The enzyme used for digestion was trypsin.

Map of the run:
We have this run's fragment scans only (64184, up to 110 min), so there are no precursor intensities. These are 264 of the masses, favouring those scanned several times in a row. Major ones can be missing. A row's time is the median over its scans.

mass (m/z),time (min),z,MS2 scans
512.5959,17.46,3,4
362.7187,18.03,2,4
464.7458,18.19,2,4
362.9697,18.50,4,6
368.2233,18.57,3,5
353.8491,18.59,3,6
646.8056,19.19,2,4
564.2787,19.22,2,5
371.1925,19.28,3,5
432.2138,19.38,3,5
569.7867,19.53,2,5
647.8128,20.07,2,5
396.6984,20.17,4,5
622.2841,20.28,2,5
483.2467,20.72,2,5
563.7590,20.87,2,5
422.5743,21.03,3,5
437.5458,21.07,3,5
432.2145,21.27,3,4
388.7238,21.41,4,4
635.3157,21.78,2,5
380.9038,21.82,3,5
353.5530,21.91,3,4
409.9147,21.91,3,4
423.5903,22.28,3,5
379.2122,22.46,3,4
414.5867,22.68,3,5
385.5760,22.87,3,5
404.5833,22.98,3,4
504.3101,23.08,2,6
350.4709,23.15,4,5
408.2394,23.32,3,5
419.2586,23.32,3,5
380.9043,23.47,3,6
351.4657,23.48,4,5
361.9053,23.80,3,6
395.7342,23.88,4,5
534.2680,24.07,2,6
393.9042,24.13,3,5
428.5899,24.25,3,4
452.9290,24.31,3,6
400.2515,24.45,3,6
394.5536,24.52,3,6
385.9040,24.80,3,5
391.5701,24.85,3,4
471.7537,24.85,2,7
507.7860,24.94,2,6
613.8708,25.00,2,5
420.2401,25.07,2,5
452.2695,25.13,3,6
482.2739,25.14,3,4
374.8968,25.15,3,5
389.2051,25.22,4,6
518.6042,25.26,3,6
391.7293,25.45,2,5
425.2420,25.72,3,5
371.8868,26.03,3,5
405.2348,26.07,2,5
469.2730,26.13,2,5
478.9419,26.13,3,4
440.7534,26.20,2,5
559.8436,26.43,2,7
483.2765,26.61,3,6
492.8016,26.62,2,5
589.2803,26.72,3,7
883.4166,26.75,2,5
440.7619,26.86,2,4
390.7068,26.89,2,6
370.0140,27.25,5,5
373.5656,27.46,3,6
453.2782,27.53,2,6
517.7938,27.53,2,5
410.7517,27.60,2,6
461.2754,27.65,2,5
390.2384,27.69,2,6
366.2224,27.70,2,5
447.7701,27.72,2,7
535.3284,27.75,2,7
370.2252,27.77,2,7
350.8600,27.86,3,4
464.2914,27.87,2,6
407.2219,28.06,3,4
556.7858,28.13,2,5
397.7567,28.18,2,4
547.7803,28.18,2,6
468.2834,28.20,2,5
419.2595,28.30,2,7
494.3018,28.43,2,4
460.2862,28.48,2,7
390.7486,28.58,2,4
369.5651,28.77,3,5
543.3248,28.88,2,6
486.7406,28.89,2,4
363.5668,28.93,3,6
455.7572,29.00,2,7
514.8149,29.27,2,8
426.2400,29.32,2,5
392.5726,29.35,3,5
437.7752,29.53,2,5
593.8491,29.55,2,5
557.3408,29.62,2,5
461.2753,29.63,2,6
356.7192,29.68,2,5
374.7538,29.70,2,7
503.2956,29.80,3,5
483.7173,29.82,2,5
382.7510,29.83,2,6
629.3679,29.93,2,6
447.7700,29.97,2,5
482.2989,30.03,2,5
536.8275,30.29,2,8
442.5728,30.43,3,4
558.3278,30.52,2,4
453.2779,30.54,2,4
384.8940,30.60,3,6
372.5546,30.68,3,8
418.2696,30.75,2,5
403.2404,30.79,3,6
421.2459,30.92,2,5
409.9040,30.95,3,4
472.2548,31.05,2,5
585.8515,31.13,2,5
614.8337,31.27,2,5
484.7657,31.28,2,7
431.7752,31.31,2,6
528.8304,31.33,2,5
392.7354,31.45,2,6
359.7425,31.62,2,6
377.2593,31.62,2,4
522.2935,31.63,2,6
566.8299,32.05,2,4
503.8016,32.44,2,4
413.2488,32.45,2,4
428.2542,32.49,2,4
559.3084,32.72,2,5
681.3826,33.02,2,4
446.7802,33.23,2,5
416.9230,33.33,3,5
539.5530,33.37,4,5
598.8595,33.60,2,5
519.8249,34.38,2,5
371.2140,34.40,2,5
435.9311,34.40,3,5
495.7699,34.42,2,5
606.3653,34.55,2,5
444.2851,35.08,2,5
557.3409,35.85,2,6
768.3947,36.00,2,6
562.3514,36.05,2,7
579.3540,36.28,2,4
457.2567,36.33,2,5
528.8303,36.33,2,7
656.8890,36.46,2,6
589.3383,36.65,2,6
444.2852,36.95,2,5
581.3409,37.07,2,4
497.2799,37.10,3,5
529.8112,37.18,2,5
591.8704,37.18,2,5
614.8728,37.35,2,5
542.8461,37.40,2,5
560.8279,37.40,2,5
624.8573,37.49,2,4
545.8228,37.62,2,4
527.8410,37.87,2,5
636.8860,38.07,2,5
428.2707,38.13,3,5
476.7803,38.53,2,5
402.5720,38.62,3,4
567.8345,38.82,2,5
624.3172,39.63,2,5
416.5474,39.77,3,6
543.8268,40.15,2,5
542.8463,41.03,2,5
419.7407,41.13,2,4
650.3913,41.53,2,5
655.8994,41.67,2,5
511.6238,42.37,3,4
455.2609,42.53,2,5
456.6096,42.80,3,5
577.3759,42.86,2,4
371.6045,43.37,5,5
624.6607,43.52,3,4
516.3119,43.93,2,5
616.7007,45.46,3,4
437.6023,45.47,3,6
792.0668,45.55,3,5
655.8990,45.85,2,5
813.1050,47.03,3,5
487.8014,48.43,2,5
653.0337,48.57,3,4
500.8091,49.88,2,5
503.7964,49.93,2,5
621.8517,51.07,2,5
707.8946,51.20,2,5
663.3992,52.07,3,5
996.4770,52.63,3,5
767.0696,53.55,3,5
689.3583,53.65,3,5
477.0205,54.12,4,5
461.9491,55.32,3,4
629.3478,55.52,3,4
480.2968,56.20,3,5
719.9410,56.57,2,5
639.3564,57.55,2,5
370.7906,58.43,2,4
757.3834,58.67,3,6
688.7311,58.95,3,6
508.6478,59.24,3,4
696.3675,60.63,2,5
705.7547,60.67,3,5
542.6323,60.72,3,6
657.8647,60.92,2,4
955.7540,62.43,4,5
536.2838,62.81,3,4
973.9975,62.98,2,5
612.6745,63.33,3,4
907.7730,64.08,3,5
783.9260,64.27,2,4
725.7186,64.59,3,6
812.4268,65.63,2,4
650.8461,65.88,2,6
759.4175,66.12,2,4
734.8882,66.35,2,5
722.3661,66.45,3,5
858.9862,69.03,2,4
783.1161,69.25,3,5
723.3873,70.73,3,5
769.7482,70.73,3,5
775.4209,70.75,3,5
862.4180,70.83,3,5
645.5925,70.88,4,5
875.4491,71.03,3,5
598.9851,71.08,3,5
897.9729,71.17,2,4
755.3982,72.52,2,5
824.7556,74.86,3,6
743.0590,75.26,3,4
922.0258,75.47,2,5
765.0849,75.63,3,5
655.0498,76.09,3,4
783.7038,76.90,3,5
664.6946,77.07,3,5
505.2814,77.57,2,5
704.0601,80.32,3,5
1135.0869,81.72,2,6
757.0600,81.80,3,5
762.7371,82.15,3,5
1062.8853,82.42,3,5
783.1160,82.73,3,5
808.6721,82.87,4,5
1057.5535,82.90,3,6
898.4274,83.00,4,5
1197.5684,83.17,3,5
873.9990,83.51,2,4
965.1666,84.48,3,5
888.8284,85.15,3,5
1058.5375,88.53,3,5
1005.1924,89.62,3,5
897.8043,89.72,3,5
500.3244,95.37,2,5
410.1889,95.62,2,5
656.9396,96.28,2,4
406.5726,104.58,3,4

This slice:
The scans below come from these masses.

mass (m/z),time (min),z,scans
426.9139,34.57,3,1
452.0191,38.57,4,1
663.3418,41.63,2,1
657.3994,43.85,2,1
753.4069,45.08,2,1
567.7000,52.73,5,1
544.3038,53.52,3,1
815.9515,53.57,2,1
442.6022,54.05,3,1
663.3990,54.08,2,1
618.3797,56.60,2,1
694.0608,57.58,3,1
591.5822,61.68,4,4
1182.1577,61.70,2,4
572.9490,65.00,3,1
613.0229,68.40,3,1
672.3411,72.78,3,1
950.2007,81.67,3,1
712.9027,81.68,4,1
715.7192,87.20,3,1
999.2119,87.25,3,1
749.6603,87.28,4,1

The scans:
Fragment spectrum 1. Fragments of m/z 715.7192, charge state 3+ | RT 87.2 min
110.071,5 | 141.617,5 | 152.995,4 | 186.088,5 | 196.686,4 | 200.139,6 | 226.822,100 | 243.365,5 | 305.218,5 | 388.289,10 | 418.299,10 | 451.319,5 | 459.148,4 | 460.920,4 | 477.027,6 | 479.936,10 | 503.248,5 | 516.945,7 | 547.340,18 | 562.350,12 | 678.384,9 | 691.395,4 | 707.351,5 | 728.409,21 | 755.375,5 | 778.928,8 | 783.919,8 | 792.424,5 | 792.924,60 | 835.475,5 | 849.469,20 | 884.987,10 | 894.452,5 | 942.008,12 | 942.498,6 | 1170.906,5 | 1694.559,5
Peak annotations: b1 at 418.30, b2 at 547.34, b3 at 678.38, b5 at 894.45, b7 2+ at 728.41, b8 2+ at 792.92, b9 2+ at 849.47, b10 2+ at 884.99, b11 2+ at 942.01, b8-H2O 2+ at 783.92, internal AN at 186.09, internal EK(tmtpro) at 562.35, internal EK(tmtpro)E at 691.40
Sequences that fit:
  (tmtpro)-IEMDTEK(tmtpro)ELANLM, very high

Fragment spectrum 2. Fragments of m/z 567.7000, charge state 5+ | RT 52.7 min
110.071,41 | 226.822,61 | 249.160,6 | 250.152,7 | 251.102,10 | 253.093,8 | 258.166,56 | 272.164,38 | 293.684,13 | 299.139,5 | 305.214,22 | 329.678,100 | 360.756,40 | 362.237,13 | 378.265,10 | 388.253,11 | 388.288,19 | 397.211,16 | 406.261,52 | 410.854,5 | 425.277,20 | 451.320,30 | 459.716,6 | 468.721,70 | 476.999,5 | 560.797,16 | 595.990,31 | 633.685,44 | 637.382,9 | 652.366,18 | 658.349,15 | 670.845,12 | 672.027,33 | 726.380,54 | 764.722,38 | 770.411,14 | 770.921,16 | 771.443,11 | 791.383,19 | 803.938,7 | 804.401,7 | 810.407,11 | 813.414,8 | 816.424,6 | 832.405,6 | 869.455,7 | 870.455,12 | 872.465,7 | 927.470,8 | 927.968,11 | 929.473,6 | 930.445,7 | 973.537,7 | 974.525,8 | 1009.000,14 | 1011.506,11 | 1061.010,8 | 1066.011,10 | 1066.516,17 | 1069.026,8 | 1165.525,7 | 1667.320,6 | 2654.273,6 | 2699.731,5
Peak annotations: y1 at 451.32, y3 2+ at 360.76, y4 2+ at 425.28, y8 2+ at 652.37, y11 3+ at 595.99, y12 3+ at 633.69, y13 3+ at 672.03, y14 3+ at 726.38, y15 3+ at 764.72, y16 3+ at 810.41, b1 at 406.26, b2 2+ at 272.16, b3 at 658.35, b3 2+ at 329.68, b5 2+ at 468.72, b5-H2O 2+ at 459.72, a1 at 378.27, internal HD at 253.09, imm(H) at 110.07, cleaved tag at 305.21
Sequences that fit:
  (tmtpro)-THDYDLYYRPNQDELRK(tmtpro), very high

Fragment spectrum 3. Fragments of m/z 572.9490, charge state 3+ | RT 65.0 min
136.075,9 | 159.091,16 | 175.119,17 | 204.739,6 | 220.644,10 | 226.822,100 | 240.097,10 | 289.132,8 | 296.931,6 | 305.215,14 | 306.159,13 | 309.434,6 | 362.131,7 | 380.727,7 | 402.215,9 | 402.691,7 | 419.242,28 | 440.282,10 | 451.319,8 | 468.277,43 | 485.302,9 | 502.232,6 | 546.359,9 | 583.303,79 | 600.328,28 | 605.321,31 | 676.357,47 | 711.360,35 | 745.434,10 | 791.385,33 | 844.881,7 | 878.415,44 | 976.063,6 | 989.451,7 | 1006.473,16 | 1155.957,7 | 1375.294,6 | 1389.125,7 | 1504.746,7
Peak annotations: y1 at 175.12, y2 at 306.16, y3 at 419.24, y4 at 605.32, y5 at 676.36, y6 at 791.39, y7 at 878.42, y8 at 1006.47, b1 at 468.28, b2 at 583.30, b3 at 711.36, y2-NH3 at 289.13, y3-NH3 at 402.22, y8-NH3 at 989.45, a1 at 440.28, imm(Y) at 136.08, imm(W) at 159.09, cleaved tag at 305.22
Sequences that fit:
  (tmtpro)-YDQQSDAWIMR, very high

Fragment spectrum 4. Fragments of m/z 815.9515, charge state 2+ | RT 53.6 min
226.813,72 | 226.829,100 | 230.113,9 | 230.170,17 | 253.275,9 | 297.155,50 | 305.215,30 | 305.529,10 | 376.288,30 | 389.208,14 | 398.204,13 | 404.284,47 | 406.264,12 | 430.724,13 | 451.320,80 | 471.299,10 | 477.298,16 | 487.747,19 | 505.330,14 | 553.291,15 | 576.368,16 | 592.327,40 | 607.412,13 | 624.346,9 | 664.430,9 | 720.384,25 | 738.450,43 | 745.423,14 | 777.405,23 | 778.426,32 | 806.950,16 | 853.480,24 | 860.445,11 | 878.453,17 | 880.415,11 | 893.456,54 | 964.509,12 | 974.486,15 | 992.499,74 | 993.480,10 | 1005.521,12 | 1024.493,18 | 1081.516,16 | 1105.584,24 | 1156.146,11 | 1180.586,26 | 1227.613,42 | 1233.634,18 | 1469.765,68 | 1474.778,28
Peak annotations: y1 at 451.32, y3 at 607.41, y4 at 738.45, y5 at 853.48, y9 at 1227.61, b1 at 404.28, b2 at 505.33, b3 at 576.37, b5 at 778.43, b6 at 893.46, b7 at 1024.49, b8 at 1081.52, b9 at 1180.59, a1 at 376.29, p-H2O 2+ at 806.95, cleaved tag at 305.22
Sequences that fit:
  (tmtpro)-VTASDDMGVK(tmtpro), very high

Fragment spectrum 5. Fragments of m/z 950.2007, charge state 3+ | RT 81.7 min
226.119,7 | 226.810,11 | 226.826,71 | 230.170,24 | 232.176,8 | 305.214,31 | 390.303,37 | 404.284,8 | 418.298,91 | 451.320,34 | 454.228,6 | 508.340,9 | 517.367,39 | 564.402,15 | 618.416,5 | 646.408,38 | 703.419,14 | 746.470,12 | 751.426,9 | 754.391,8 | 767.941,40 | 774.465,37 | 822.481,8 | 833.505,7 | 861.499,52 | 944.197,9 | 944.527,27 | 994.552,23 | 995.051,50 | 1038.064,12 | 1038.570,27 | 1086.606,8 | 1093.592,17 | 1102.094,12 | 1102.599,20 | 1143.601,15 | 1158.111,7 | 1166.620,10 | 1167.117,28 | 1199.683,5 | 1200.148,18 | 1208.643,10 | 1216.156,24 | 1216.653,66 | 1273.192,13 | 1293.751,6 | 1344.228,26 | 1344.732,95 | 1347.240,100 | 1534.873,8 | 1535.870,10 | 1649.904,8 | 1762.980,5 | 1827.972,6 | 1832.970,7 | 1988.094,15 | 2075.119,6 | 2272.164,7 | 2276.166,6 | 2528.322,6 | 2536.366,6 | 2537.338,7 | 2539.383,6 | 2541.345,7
Peak annotations: y1 at 451.32, y2 at 564.40, y4 at 822.48, y9 2+ at 703.42, y10 at 1534.87, y10 2+ at 767.94, y11 at 1649.90, y12 at 1762.98, y14 at 1988.09, y14 2+ at 994.55, y15 at 2075.12, y15 2+ at 1038.06, y16 2+ at 1102.09, y17 2+ at 1166.62, y18 2+ at 1216.16, b1 at 418.30, b2 at 517.37, b3 at 646.41, b4 at 774.47, b5 at 861.50, b7 at 1086.61, b8 at 1199.68, y16-NH3 2+ at 1093.59, y17-NH3 2+ at 1158.11, a1 at 390.30, a3 at 618.42, a4 at 746.47, a5 at 833.51, p-H2O 3+ at 944.20, p-NH3 3+ at 944.53, internal PQ at 226.12, internal PQLD at 454.23, cleaved tag at 305.21, y14 2+ M+1 at 995.05, y15 2+ M+1 at 1038.57, y16 2+ M+1 at 1102.60, y18 2+ M+1 at 1216.65, y10 M+1 at 1535.87
Sequences that fit:
  (tmtpro)-IVEQSPQLDELNSLREEIK(tmtpro), very high

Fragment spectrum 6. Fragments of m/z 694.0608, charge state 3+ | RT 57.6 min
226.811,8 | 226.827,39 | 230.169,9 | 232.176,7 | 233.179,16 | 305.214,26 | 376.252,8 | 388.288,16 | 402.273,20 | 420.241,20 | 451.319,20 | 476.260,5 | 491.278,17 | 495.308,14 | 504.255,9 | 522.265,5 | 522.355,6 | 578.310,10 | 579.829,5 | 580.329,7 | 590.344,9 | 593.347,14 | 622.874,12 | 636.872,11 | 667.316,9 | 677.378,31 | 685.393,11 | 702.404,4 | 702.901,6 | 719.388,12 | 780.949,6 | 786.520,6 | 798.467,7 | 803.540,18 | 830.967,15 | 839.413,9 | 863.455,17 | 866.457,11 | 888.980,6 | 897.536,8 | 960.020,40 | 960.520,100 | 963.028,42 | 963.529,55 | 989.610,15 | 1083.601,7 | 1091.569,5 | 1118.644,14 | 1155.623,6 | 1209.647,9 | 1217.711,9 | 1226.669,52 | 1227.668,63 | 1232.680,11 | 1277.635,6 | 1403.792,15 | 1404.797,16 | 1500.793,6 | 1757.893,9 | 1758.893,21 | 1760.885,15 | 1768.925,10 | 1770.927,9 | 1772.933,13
Peak annotations: y4 at 803.54, y4 2+ at 402.27, y6 at 989.61, y6 2+ at 495.31, y7 at 1118.64, y8 at 1217.71, y9 at 1403.79, y9 2+ at 702.40, y12 2+ at 830.97, b1 at 420.24, b3 at 578.31, b4 at 677.38, b5 at 863.46, b7 at 1091.57, b9 at 1277.64, y4-NH3 at 786.52, cleaved tag at 305.21, y9 2+ M+1 at 702.90, y9 M+1 at 1404.80
Sequences that fit:
  (tmtpro)-DTGVWVEGEPVK(tmtpro)R, very high

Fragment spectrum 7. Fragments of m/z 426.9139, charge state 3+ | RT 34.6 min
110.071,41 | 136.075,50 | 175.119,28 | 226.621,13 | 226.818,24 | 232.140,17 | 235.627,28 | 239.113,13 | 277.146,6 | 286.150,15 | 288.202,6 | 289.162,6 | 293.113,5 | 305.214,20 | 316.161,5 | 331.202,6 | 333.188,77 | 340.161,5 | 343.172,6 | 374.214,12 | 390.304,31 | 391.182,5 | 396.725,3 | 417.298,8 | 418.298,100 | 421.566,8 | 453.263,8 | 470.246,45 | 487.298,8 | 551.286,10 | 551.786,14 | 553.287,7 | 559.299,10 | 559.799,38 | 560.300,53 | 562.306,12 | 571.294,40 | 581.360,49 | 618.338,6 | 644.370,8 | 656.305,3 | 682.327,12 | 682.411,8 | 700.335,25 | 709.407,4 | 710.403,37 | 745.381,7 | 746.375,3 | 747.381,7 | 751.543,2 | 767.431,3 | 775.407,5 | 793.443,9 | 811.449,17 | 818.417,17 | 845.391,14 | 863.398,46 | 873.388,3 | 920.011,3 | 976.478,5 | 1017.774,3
Peak annotations: y1 at 175.12, y3 at 374.21, y4 at 487.30, y5 at 618.34, y6 at 747.38, y7 at 818.42, b3 2+ at 331.20, b4 2+ at 396.73, b5 2+ at 453.26, y2-NH3 at 286.15, b3-NH3 at 644.37, b4-NH3 at 775.41, cleaved tag at 305.21
Sequences that fit:
  (tmtpro)-RAEMLAQR, high
Further peaks fit a co-eluting peptide: (tmtpro)-IYETHTGR [z=3] - y2 at 232.14, y3 at 333.19, y4 at 470.25, y5 at 571.29, b2 at 581.36, y6 at 700.34, b3 at 710.40, b4 at 811.45, y7 at 863.40

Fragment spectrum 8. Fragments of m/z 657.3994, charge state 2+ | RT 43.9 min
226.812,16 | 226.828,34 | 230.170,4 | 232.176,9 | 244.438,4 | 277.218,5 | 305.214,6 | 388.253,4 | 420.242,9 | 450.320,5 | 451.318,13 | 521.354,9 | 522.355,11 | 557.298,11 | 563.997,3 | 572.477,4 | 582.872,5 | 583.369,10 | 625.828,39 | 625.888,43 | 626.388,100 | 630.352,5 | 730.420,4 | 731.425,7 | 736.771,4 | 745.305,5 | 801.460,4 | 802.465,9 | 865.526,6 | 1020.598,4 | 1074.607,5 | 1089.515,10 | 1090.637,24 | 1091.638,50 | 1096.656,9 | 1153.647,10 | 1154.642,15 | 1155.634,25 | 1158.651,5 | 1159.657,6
Peak annotations: none
Sequences that fit: none found

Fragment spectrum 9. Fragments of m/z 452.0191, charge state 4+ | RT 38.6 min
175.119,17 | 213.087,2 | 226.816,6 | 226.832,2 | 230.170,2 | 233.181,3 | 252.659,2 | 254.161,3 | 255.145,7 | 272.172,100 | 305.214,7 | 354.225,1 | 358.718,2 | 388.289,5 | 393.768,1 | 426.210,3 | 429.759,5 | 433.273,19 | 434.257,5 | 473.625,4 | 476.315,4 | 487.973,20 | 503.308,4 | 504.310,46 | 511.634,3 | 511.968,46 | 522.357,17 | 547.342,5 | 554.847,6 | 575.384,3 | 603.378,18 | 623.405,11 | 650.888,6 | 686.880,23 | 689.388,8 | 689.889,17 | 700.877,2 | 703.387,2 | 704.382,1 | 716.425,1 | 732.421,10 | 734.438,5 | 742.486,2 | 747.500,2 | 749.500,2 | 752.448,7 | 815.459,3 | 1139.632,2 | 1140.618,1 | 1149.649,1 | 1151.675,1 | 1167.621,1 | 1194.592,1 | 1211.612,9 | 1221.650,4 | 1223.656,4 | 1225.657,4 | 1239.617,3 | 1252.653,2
Peak annotations: y1 at 175.12, y2 at 272.17, b1 at 434.26, b2 at 547.34, b4 2+ at 554.85, b5 2+ at 603.38, b7 3+ at 473.63, b8 3+ at 511.97, y2-H2O at 254.16, y2-NH3 at 255.15, internal DP at 213.09, internal PGRD at 426.21, internal EK(tmtpro)PG at 716.43, cleaved tag at 305.21
Sequences that fit:
  (tmtpro)-ELEK(tmtpro)PGRDPR, high

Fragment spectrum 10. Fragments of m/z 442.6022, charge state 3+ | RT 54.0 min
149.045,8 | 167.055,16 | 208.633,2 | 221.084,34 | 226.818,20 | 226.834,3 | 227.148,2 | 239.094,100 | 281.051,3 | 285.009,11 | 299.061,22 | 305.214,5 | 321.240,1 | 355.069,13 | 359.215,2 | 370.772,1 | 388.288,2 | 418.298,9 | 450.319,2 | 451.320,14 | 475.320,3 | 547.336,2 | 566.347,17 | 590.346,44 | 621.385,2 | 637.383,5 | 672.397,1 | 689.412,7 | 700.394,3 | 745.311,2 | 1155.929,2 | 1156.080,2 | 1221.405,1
Peak annotations: y1 at 451.32, y2 at 566.35, y3 at 637.38, b1 at 418.30, b2 at 475.32, b3 at 590.35, b4 at 689.41, cleaved tag at 305.21
Sequences that fit:
  (tmtpro)-IGDVADK(tmtpro), very high

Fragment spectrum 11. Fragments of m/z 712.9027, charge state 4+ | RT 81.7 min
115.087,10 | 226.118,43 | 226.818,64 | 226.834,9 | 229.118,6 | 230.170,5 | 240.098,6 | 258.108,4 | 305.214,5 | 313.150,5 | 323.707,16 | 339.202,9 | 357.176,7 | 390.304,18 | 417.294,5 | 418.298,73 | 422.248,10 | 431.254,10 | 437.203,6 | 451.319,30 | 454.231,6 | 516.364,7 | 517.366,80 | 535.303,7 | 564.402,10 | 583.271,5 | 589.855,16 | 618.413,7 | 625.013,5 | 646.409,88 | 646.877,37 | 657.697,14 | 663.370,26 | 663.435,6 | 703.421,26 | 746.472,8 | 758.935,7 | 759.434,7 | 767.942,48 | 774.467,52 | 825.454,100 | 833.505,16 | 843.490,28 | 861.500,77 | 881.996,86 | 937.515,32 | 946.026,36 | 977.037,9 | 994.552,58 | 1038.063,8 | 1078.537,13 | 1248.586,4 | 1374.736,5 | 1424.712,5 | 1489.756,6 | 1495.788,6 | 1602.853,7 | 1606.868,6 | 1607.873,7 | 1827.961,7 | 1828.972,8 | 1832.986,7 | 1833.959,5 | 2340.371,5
The same neutral mass as scan 5, at another charge and at about the same time. Recurring here: that scan's b4, b5, y1, y2, y9 2+, y10 2+, y14 2+ and y15 2+.
Peak annotations: y1 at 451.32, y2 at 564.40, y7 2+ at 589.86, y8 2+ at 646.88, y9 2+ at 703.42, y10 2+ at 767.94, y11 2+ at 825.45, y12 2+ at 882.00, y13 2+ at 946.03, y14 2+ at 994.55, y14 3+ at 663.37, y15 2+ at 1038.06, b1 at 418.30, b2 at 517.37, b3 at 646.41, b4 at 774.47, b5 at 861.50, y10-H2O 2+ at 758.94, y10-NH3 2+ at 759.43, y13-NH3 2+ at 937.52, b5-H2O at 843.49, a1 at 390.30, a3 at 618.41, a4 at 746.47, a5 at 833.51, internal PQ at 226.12, internal VE at 229.12, internal EQ-H2O at 240.10, internal EQ at 258.11, internal QSP at 313.15, internal PQL at 339.20, internal VEQ at 357.18, internal PQLD at 454.23, internal PQLDE at 583.27, cleaved tag at 305.21
Sequences that fit:
  (tmtpro)-IVEQSPQLDELNSLREEIK(tmtpro), very high

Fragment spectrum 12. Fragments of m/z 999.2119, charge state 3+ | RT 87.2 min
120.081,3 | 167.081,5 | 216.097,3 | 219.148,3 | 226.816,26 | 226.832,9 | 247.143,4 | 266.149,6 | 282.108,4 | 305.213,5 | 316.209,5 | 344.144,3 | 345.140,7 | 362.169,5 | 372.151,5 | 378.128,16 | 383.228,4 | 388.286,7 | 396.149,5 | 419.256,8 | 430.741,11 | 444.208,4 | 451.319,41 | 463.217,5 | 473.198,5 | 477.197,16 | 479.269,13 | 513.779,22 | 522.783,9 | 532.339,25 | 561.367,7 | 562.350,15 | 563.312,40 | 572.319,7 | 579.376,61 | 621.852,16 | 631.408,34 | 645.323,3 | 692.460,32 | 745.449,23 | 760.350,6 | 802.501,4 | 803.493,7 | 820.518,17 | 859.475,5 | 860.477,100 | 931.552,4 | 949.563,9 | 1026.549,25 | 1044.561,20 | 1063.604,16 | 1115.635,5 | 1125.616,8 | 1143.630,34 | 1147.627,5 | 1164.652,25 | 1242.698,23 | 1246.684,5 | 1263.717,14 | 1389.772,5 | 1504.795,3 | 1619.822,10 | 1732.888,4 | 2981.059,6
Peak annotations: y1 at 451.32, y2 at 579.38, y3 at 692.46, y4 at 820.52, y5 at 949.56, y6 at 1063.60, y7 at 1164.65, y8 at 1263.72, b1 at 419.26, b2 at 532.34, b3 at 631.41, b4 at 745.45, b5 at 860.48, b7 at 1044.56, b8 at 1143.63, b9 at 1242.70, b10 at 1389.77, b11 at 1504.80, b12 at 1619.82, b13 at 1732.89, y2-H2O at 561.37, y2-NH3 at 562.35, y4-NH3 at 803.49, y5-H2O at 931.55, y7-NH3 at 1147.63, y8-NH3 at 1246.68, b7-H2O at 1026.55, b8-H2O at 1125.62, a8 at 1115.64, internal TN at 216.10, internal VF-CO at 219.15, internal VF at 247.14, internal DDI at 344.14, internal TNE at 345.14, internal VFD at 362.17, internal NEQ at 372.15, internal FDD at 378.13, internal PSVV at 383.23, internal VTNE at 444.21, internal TNEQ at 473.20, internal VFDD at 477.20, internal PSVVFD at 645.32, imm(F) at 120.08, cleaved tag at 305.21
Sequences that fit:
  (tmtpro)-NIVNDPSVVFDDIVTNEQIQK(tmtpro), very high

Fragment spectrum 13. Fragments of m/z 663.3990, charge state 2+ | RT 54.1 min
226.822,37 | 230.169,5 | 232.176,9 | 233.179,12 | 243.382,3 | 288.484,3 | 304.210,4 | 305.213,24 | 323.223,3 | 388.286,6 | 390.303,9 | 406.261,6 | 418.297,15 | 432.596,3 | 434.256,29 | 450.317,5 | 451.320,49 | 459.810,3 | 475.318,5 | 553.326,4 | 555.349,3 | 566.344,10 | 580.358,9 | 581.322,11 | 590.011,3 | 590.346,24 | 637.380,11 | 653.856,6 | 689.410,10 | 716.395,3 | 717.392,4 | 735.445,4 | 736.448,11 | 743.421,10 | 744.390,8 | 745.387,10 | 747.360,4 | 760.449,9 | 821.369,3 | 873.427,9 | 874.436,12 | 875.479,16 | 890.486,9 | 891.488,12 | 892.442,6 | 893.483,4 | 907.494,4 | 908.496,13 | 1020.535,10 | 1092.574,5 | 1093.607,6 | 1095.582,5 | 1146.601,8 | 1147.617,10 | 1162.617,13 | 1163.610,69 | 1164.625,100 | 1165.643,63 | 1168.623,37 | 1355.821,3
Same neutral mass as scan 10, in a different charge state and at about the same time. Recurring here: that scan's b1, b2, b3, b4, y1, y2 and y3.
Peak annotations: y1 at 451.32, y2 at 566.34, y3 at 637.38, y4 at 736.45, y6 at 908.50, b1 at 418.30, b2 at 475.32, b3 at 590.35, b4 at 689.41, b5 at 760.45, b6 at 875.48, y6-H2O at 890.49, a1 at 390.30, cleaved tag at 305.21
Sequences that fit:
  (tmtpro)-IGDVADK(tmtpro), very high

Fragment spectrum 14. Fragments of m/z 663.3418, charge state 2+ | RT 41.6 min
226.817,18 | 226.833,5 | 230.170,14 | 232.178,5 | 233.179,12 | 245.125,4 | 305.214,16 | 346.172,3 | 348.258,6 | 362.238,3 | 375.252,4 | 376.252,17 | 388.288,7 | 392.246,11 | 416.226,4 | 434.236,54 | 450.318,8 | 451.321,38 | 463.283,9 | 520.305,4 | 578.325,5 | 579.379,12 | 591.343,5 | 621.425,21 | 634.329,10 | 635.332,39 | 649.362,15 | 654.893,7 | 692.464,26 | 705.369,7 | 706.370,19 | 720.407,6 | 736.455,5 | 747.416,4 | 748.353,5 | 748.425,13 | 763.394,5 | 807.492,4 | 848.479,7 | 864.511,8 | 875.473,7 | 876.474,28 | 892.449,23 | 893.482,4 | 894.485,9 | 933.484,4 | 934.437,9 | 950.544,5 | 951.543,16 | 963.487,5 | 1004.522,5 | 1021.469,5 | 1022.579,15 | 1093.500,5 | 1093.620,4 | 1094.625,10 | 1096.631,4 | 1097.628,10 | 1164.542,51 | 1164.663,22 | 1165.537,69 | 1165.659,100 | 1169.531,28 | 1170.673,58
Peak annotations: y4 at 434.24, y8 at 748.35, y9 at 934.44, b1 at 392.25, b2 at 578.33, b3 at 649.36, b4 at 720.41, b6 at 892.45, b7 at 963.49, y2-NH3 at 245.13, y3-NH3 at 346.17, y4-H2O at 416.23, cleaved tag at 305.21
Sequences that fit:
  (tmtpro)-SWAAGDATSR, high

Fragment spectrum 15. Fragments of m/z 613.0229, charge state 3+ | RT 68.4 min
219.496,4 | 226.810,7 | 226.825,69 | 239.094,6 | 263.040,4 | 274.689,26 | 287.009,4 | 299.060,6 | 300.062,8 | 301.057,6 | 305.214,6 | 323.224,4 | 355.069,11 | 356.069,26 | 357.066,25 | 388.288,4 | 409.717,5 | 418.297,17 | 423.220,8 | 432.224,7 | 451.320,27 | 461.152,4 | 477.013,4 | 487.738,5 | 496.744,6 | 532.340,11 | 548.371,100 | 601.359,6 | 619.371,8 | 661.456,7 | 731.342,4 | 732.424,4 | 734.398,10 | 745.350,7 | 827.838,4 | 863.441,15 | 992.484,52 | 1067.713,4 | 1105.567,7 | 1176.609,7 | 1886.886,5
Peak annotations: y1 at 451.32, y2 at 548.37, y2 2+ at 274.69, y3 at 661.46, b1 at 418.30, b2 at 532.34, b3 at 619.37, b4 at 734.40, b5 at 863.44, b6 at 992.48, b7 at 1105.57, b8 at 1176.61, b3-H2O at 601.36, internal SN(deam)EE at 461.15, cleaved tag at 305.21
Sequences that fit:
  (tmtpro)-INSN(deam)EELALPK(tmtpro), very high

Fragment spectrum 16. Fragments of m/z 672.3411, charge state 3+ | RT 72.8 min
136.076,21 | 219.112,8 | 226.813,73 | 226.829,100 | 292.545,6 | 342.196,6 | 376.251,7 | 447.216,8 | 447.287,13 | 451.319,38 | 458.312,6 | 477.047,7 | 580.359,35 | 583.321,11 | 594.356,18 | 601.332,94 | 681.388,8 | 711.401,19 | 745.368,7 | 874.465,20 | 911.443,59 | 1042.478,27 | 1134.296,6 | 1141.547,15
Peak annotations: y1 at 451.32, y2 at 580.36, y3 at 711.40, y4 at 874.47, b1 at 376.25, b2 at 447.29, b3 at 594.36, b4 at 681.39, b6 at 911.44, b7 at 1042.48, b8 at 1141.55, internal AF at 219.11, imm(Y) at 136.08
Sequences that fit:
  (tmtpro)-AAFSN(deam)DMVYMEK(tmtpro), high

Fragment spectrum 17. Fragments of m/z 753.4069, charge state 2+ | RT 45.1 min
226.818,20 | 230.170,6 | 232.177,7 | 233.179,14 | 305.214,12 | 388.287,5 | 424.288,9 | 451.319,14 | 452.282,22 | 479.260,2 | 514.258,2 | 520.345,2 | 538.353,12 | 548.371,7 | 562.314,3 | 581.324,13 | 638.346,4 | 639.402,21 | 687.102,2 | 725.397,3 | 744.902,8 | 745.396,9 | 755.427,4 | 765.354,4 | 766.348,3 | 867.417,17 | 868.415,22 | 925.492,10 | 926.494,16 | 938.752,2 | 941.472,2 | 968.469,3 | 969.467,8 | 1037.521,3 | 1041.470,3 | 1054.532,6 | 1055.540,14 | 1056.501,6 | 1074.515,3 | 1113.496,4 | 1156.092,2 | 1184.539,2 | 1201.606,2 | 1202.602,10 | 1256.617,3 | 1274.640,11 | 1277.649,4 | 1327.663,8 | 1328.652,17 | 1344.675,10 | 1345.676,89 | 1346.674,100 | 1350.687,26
Peak annotations: y1 at 451.32, y2 at 538.35, y3 at 639.40, y6 at 925.49, y7 at 1054.53, b1 at 452.28, b2 at 581.32, b3 at 638.35, b5 at 867.42, b6 at 968.47, y2-H2O at 520.35, a1 at 424.29, cleaved tag at 305.21
Sequences that fit:
  (tmtpro)-FEGNDTSK(tmtpro), very high

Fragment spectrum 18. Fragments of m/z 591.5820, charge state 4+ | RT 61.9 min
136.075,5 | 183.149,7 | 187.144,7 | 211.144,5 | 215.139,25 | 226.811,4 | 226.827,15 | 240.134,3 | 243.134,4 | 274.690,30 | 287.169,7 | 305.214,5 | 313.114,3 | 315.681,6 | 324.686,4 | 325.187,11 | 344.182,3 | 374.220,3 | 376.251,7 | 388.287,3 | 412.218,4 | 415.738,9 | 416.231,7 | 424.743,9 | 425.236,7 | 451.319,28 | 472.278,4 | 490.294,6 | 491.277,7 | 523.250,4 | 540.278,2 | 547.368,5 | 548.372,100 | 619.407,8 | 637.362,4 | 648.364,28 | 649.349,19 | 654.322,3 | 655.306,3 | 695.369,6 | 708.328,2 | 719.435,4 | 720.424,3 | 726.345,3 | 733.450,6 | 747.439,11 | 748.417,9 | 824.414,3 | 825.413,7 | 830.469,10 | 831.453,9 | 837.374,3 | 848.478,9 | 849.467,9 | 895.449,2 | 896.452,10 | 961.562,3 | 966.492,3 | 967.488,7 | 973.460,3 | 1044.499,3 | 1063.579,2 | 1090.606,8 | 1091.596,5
Peak annotations: y1 at 451.32, y2 at 548.37, y2 2+ at 274.69, y3 at 619.41, y4 at 733.45, y7 at 1063.58, y9 2+ at 637.36, b1 at 376.25, b2 at 490.29, b4 at 648.36, b5 at 747.44, b6 at 848.48, b7 at 961.56, b8 at 1090.61, y13-H2O 2+ at 849.47, b6-H2O at 830.47, b6-NH3 at 831.45, a5 at 719.44, internal PI-CO at 183.15, internal TL-CO at 187.14, internal PI at 211.14, internal TL at 215.14, internal LE at 243.13, internal TLE at 344.18, internal PIN(deam)SQN at 655.31, cleaved tag at 305.21
Sequences that fit:
  (tmtpro)-ANTGVTLEPIN(deam)SQNAPK(tmtpro), moderate
  (tmtpro)-ANTGVTLEPINSQ(deam)NAPK(tmtpro), very low

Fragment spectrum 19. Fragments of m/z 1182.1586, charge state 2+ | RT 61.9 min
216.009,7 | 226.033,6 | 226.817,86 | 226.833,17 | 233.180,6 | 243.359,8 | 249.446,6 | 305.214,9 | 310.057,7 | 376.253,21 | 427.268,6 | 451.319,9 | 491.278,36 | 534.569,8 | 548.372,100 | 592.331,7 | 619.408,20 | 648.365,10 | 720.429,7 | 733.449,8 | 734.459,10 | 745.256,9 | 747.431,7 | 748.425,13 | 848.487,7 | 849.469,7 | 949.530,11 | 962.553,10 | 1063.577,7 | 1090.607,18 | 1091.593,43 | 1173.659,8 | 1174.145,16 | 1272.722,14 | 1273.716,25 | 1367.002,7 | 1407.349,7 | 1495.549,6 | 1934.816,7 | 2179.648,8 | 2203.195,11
Peak annotations: y1 at 451.32, y2 at 548.37, y3 at 619.41, y4 at 733.45, y9 at 1272.72, b1 at 376.25, b2 at 491.28, b3 at 592.33, b5 at 748.43, b6 at 849.47, b7 at 962.55, b8 at 1091.59, p-NH3 2+ at 1173.66, cleaved tag at 305.21
Sequences that fit:
  (tmtpro)-AN(deam)TGVTLEPINSQNAPK(tmtpro), high
  (tmtpro)-ANTGVTLEPINSQ(deam)NAPK(tmtpro), very low

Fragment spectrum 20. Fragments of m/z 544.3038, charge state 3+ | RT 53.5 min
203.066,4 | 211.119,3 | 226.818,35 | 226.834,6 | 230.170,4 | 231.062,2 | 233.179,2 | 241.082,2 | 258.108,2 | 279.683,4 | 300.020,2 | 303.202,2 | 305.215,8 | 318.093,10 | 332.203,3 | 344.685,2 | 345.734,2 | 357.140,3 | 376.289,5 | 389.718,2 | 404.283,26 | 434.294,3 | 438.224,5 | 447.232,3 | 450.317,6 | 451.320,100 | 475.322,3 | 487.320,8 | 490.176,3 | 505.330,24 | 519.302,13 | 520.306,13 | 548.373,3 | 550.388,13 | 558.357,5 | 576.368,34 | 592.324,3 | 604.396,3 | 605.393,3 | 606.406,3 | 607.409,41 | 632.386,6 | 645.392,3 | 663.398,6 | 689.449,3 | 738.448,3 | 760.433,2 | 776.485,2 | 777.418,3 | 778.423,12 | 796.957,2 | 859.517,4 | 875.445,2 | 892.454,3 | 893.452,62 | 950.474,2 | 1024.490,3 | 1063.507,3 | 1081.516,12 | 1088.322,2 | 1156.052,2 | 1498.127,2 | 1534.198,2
The same neutral mass as scan 4, at another charge and at about the same time. Shared peaks include that scan's b3, b5, b6, b7, b8, y1, y3 and y4.
Peak annotations: y1 at 451.32, y2 at 550.39, y3 at 607.41, y4 at 738.45, b1 at 404.28, b2 at 505.33, b3 at 576.37, b4 at 663.40, b5 at 778.42, b6 at 893.45, b7 at 1024.49, b8 at 1081.52, y1-NH3 at 434.29, b2-H2O at 487.32, b3-H2O at 558.36, b4-H2O at 645.39, b6-H2O at 875.45, b8-H2O at 1063.51, a1 at 376.29, a3 at 548.37, internal SD at 203.07, internal DD at 231.06, internal SDD at 318.09, cleaved tag at 305.22
Sequences that fit:
  (tmtpro)-VTASDDMGVK(tmtpro), very high

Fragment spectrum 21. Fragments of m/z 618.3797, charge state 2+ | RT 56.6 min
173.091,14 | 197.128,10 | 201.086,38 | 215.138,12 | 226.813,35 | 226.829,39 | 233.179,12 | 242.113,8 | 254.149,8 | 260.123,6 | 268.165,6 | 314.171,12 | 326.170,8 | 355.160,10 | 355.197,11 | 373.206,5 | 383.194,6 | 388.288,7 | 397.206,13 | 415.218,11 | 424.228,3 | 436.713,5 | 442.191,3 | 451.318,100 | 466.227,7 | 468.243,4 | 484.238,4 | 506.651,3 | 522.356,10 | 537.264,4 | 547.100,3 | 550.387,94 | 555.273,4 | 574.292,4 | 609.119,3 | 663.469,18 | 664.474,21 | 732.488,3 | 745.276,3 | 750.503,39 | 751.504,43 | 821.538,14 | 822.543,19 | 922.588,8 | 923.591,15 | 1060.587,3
Peak annotations: y1 at 451.32, y2 at 550.39, y3 at 663.47, y4 at 750.50, y5 at 821.54, y6 at 922.59, b2 at 201.09, b3 at 314.17, b4 at 415.22, y4-H2O at 732.49, b4-H2O at 397.21, b5-H2O at 468.24, b6-H2O at 555.27, a2 at 173.09, internal IT-H2O at 197.13, internal IT at 215.14, internal TAS-H2O at 242.11, internal TAS at 260.12, internal ITAS at 373.21
Sequences that fit:
  AEITASLVK(tmtpro), very high

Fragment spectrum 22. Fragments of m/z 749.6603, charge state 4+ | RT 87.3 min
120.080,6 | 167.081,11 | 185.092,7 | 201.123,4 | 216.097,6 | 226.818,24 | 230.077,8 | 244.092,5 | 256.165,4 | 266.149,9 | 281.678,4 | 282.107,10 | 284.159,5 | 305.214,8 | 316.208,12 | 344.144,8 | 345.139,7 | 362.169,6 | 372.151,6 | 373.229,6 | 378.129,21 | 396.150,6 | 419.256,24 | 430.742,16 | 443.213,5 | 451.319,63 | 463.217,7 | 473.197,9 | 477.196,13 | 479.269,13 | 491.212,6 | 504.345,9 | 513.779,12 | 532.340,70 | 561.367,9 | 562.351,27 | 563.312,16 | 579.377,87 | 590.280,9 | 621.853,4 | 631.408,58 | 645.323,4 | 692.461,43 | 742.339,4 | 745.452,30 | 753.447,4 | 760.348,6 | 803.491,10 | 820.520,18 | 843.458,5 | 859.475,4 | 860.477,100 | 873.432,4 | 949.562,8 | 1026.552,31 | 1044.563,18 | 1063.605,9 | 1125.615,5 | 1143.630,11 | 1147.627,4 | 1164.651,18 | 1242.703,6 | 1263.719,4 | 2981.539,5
The same neutral mass as scan 12, in a different charge state and at about the same time. Recurring here: that scan's y1, y2, y3, y4, y5, y6, y7 and y8.
Peak annotations: y1 at 451.32, y2 at 579.38, y3 at 692.46, y4 at 820.52, y5 at 949.56, y6 at 1063.61, y7 at 1164.65, y8 at 1263.72, b1 at 419.26, b2 at 532.34, b3 at 631.41, b4 at 745.45, b5 at 860.48, b7 at 1044.56, b8 at 1143.63, b9 at 1242.70, y2-H2O at 561.37, y2-NH3 at 562.35, y2-NH3 2+ at 281.68, y4-NH3 at 803.49, y7-NH3 at 1147.63, b5-NH3 at 843.46, b7-H2O at 1026.55, b8-H2O at 1125.62, a2 at 504.35, internal PS-H2O at 167.08, internal PS at 185.09, internal VT at 201.12, internal TN at 216.10, internal ND at 230.08, internal NE at 244.09, internal PSV-H2O at 266.15, internal PSV at 284.16, internal DDI at 344.14, internal TNE at 345.14, internal VFD at 362.17, internal NEQ at 372.15, internal FDD at 378.13, internal DDIV at 443.21, internal TNEQ at 473.20, internal VFDD at 477.20, internal FDDI at 491.21, internal PSVVFD at 645.32, imm(F) at 120.08, cleaved tag at 305.21
Sequences that fit:
  (tmtpro)-NIVNDPSVVFDDIVTNEQIQK(tmtpro), very high

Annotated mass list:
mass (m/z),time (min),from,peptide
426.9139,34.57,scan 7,(tmtpro)-RAEMLAQR
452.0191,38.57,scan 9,(tmtpro)-ELEK(tmtpro)PGRDPR
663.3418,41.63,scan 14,(tmtpro)-SWAAGDATSR
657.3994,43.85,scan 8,unknown
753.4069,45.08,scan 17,(tmtpro)-FEGNDTSK(tmtpro)
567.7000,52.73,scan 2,(tmtpro)-THDYDLYYRPNQDELRK(tmtpro)
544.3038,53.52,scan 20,(tmtpro)-VTASDDMGVK(tmtpro)
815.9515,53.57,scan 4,(tmtpro)-VTASDDMGVK(tmtpro)
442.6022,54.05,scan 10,(tmtpro)-IGDVADK(tmtpro)
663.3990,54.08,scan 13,(tmtpro)-IGDVADK(tmtpro)
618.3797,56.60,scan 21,AEITASLVK(tmtpro)
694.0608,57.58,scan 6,(tmtpro)-DTGVWVEGEPVK(tmtpro)R
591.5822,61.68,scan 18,(tmtpro)-ANTGVTLEPIN(deam)SQNAPK(tmtpro) (site uncertain)
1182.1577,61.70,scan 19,(tmtpro)-AN(deam)TGVTLEPINSQNAPK(tmtpro) (site uncertain)
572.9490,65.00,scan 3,(tmtpro)-YDQQSDAWIMR
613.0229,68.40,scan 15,(tmtpro)-INSN(deam)EELALPK(tmtpro)
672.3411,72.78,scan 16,(tmtpro)-AAFSN(deam)DMVYMEK(tmtpro)
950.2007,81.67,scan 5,(tmtpro)-IVEQSPQLDELNSLREEIK(tmtpro)
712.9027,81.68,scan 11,(tmtpro)-IVEQSPQLDELNSLREEIK(tmtpro)
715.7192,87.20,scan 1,(tmtpro)-IEMDTEK(tmtpro)ELANLM
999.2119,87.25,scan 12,(tmtpro)-NIVNDPSVVFDDIVTNEQIQK(tmtpro)
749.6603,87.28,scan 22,(tmtpro)-NIVNDPSVVFDDIVTNEQIQK(tmtpro)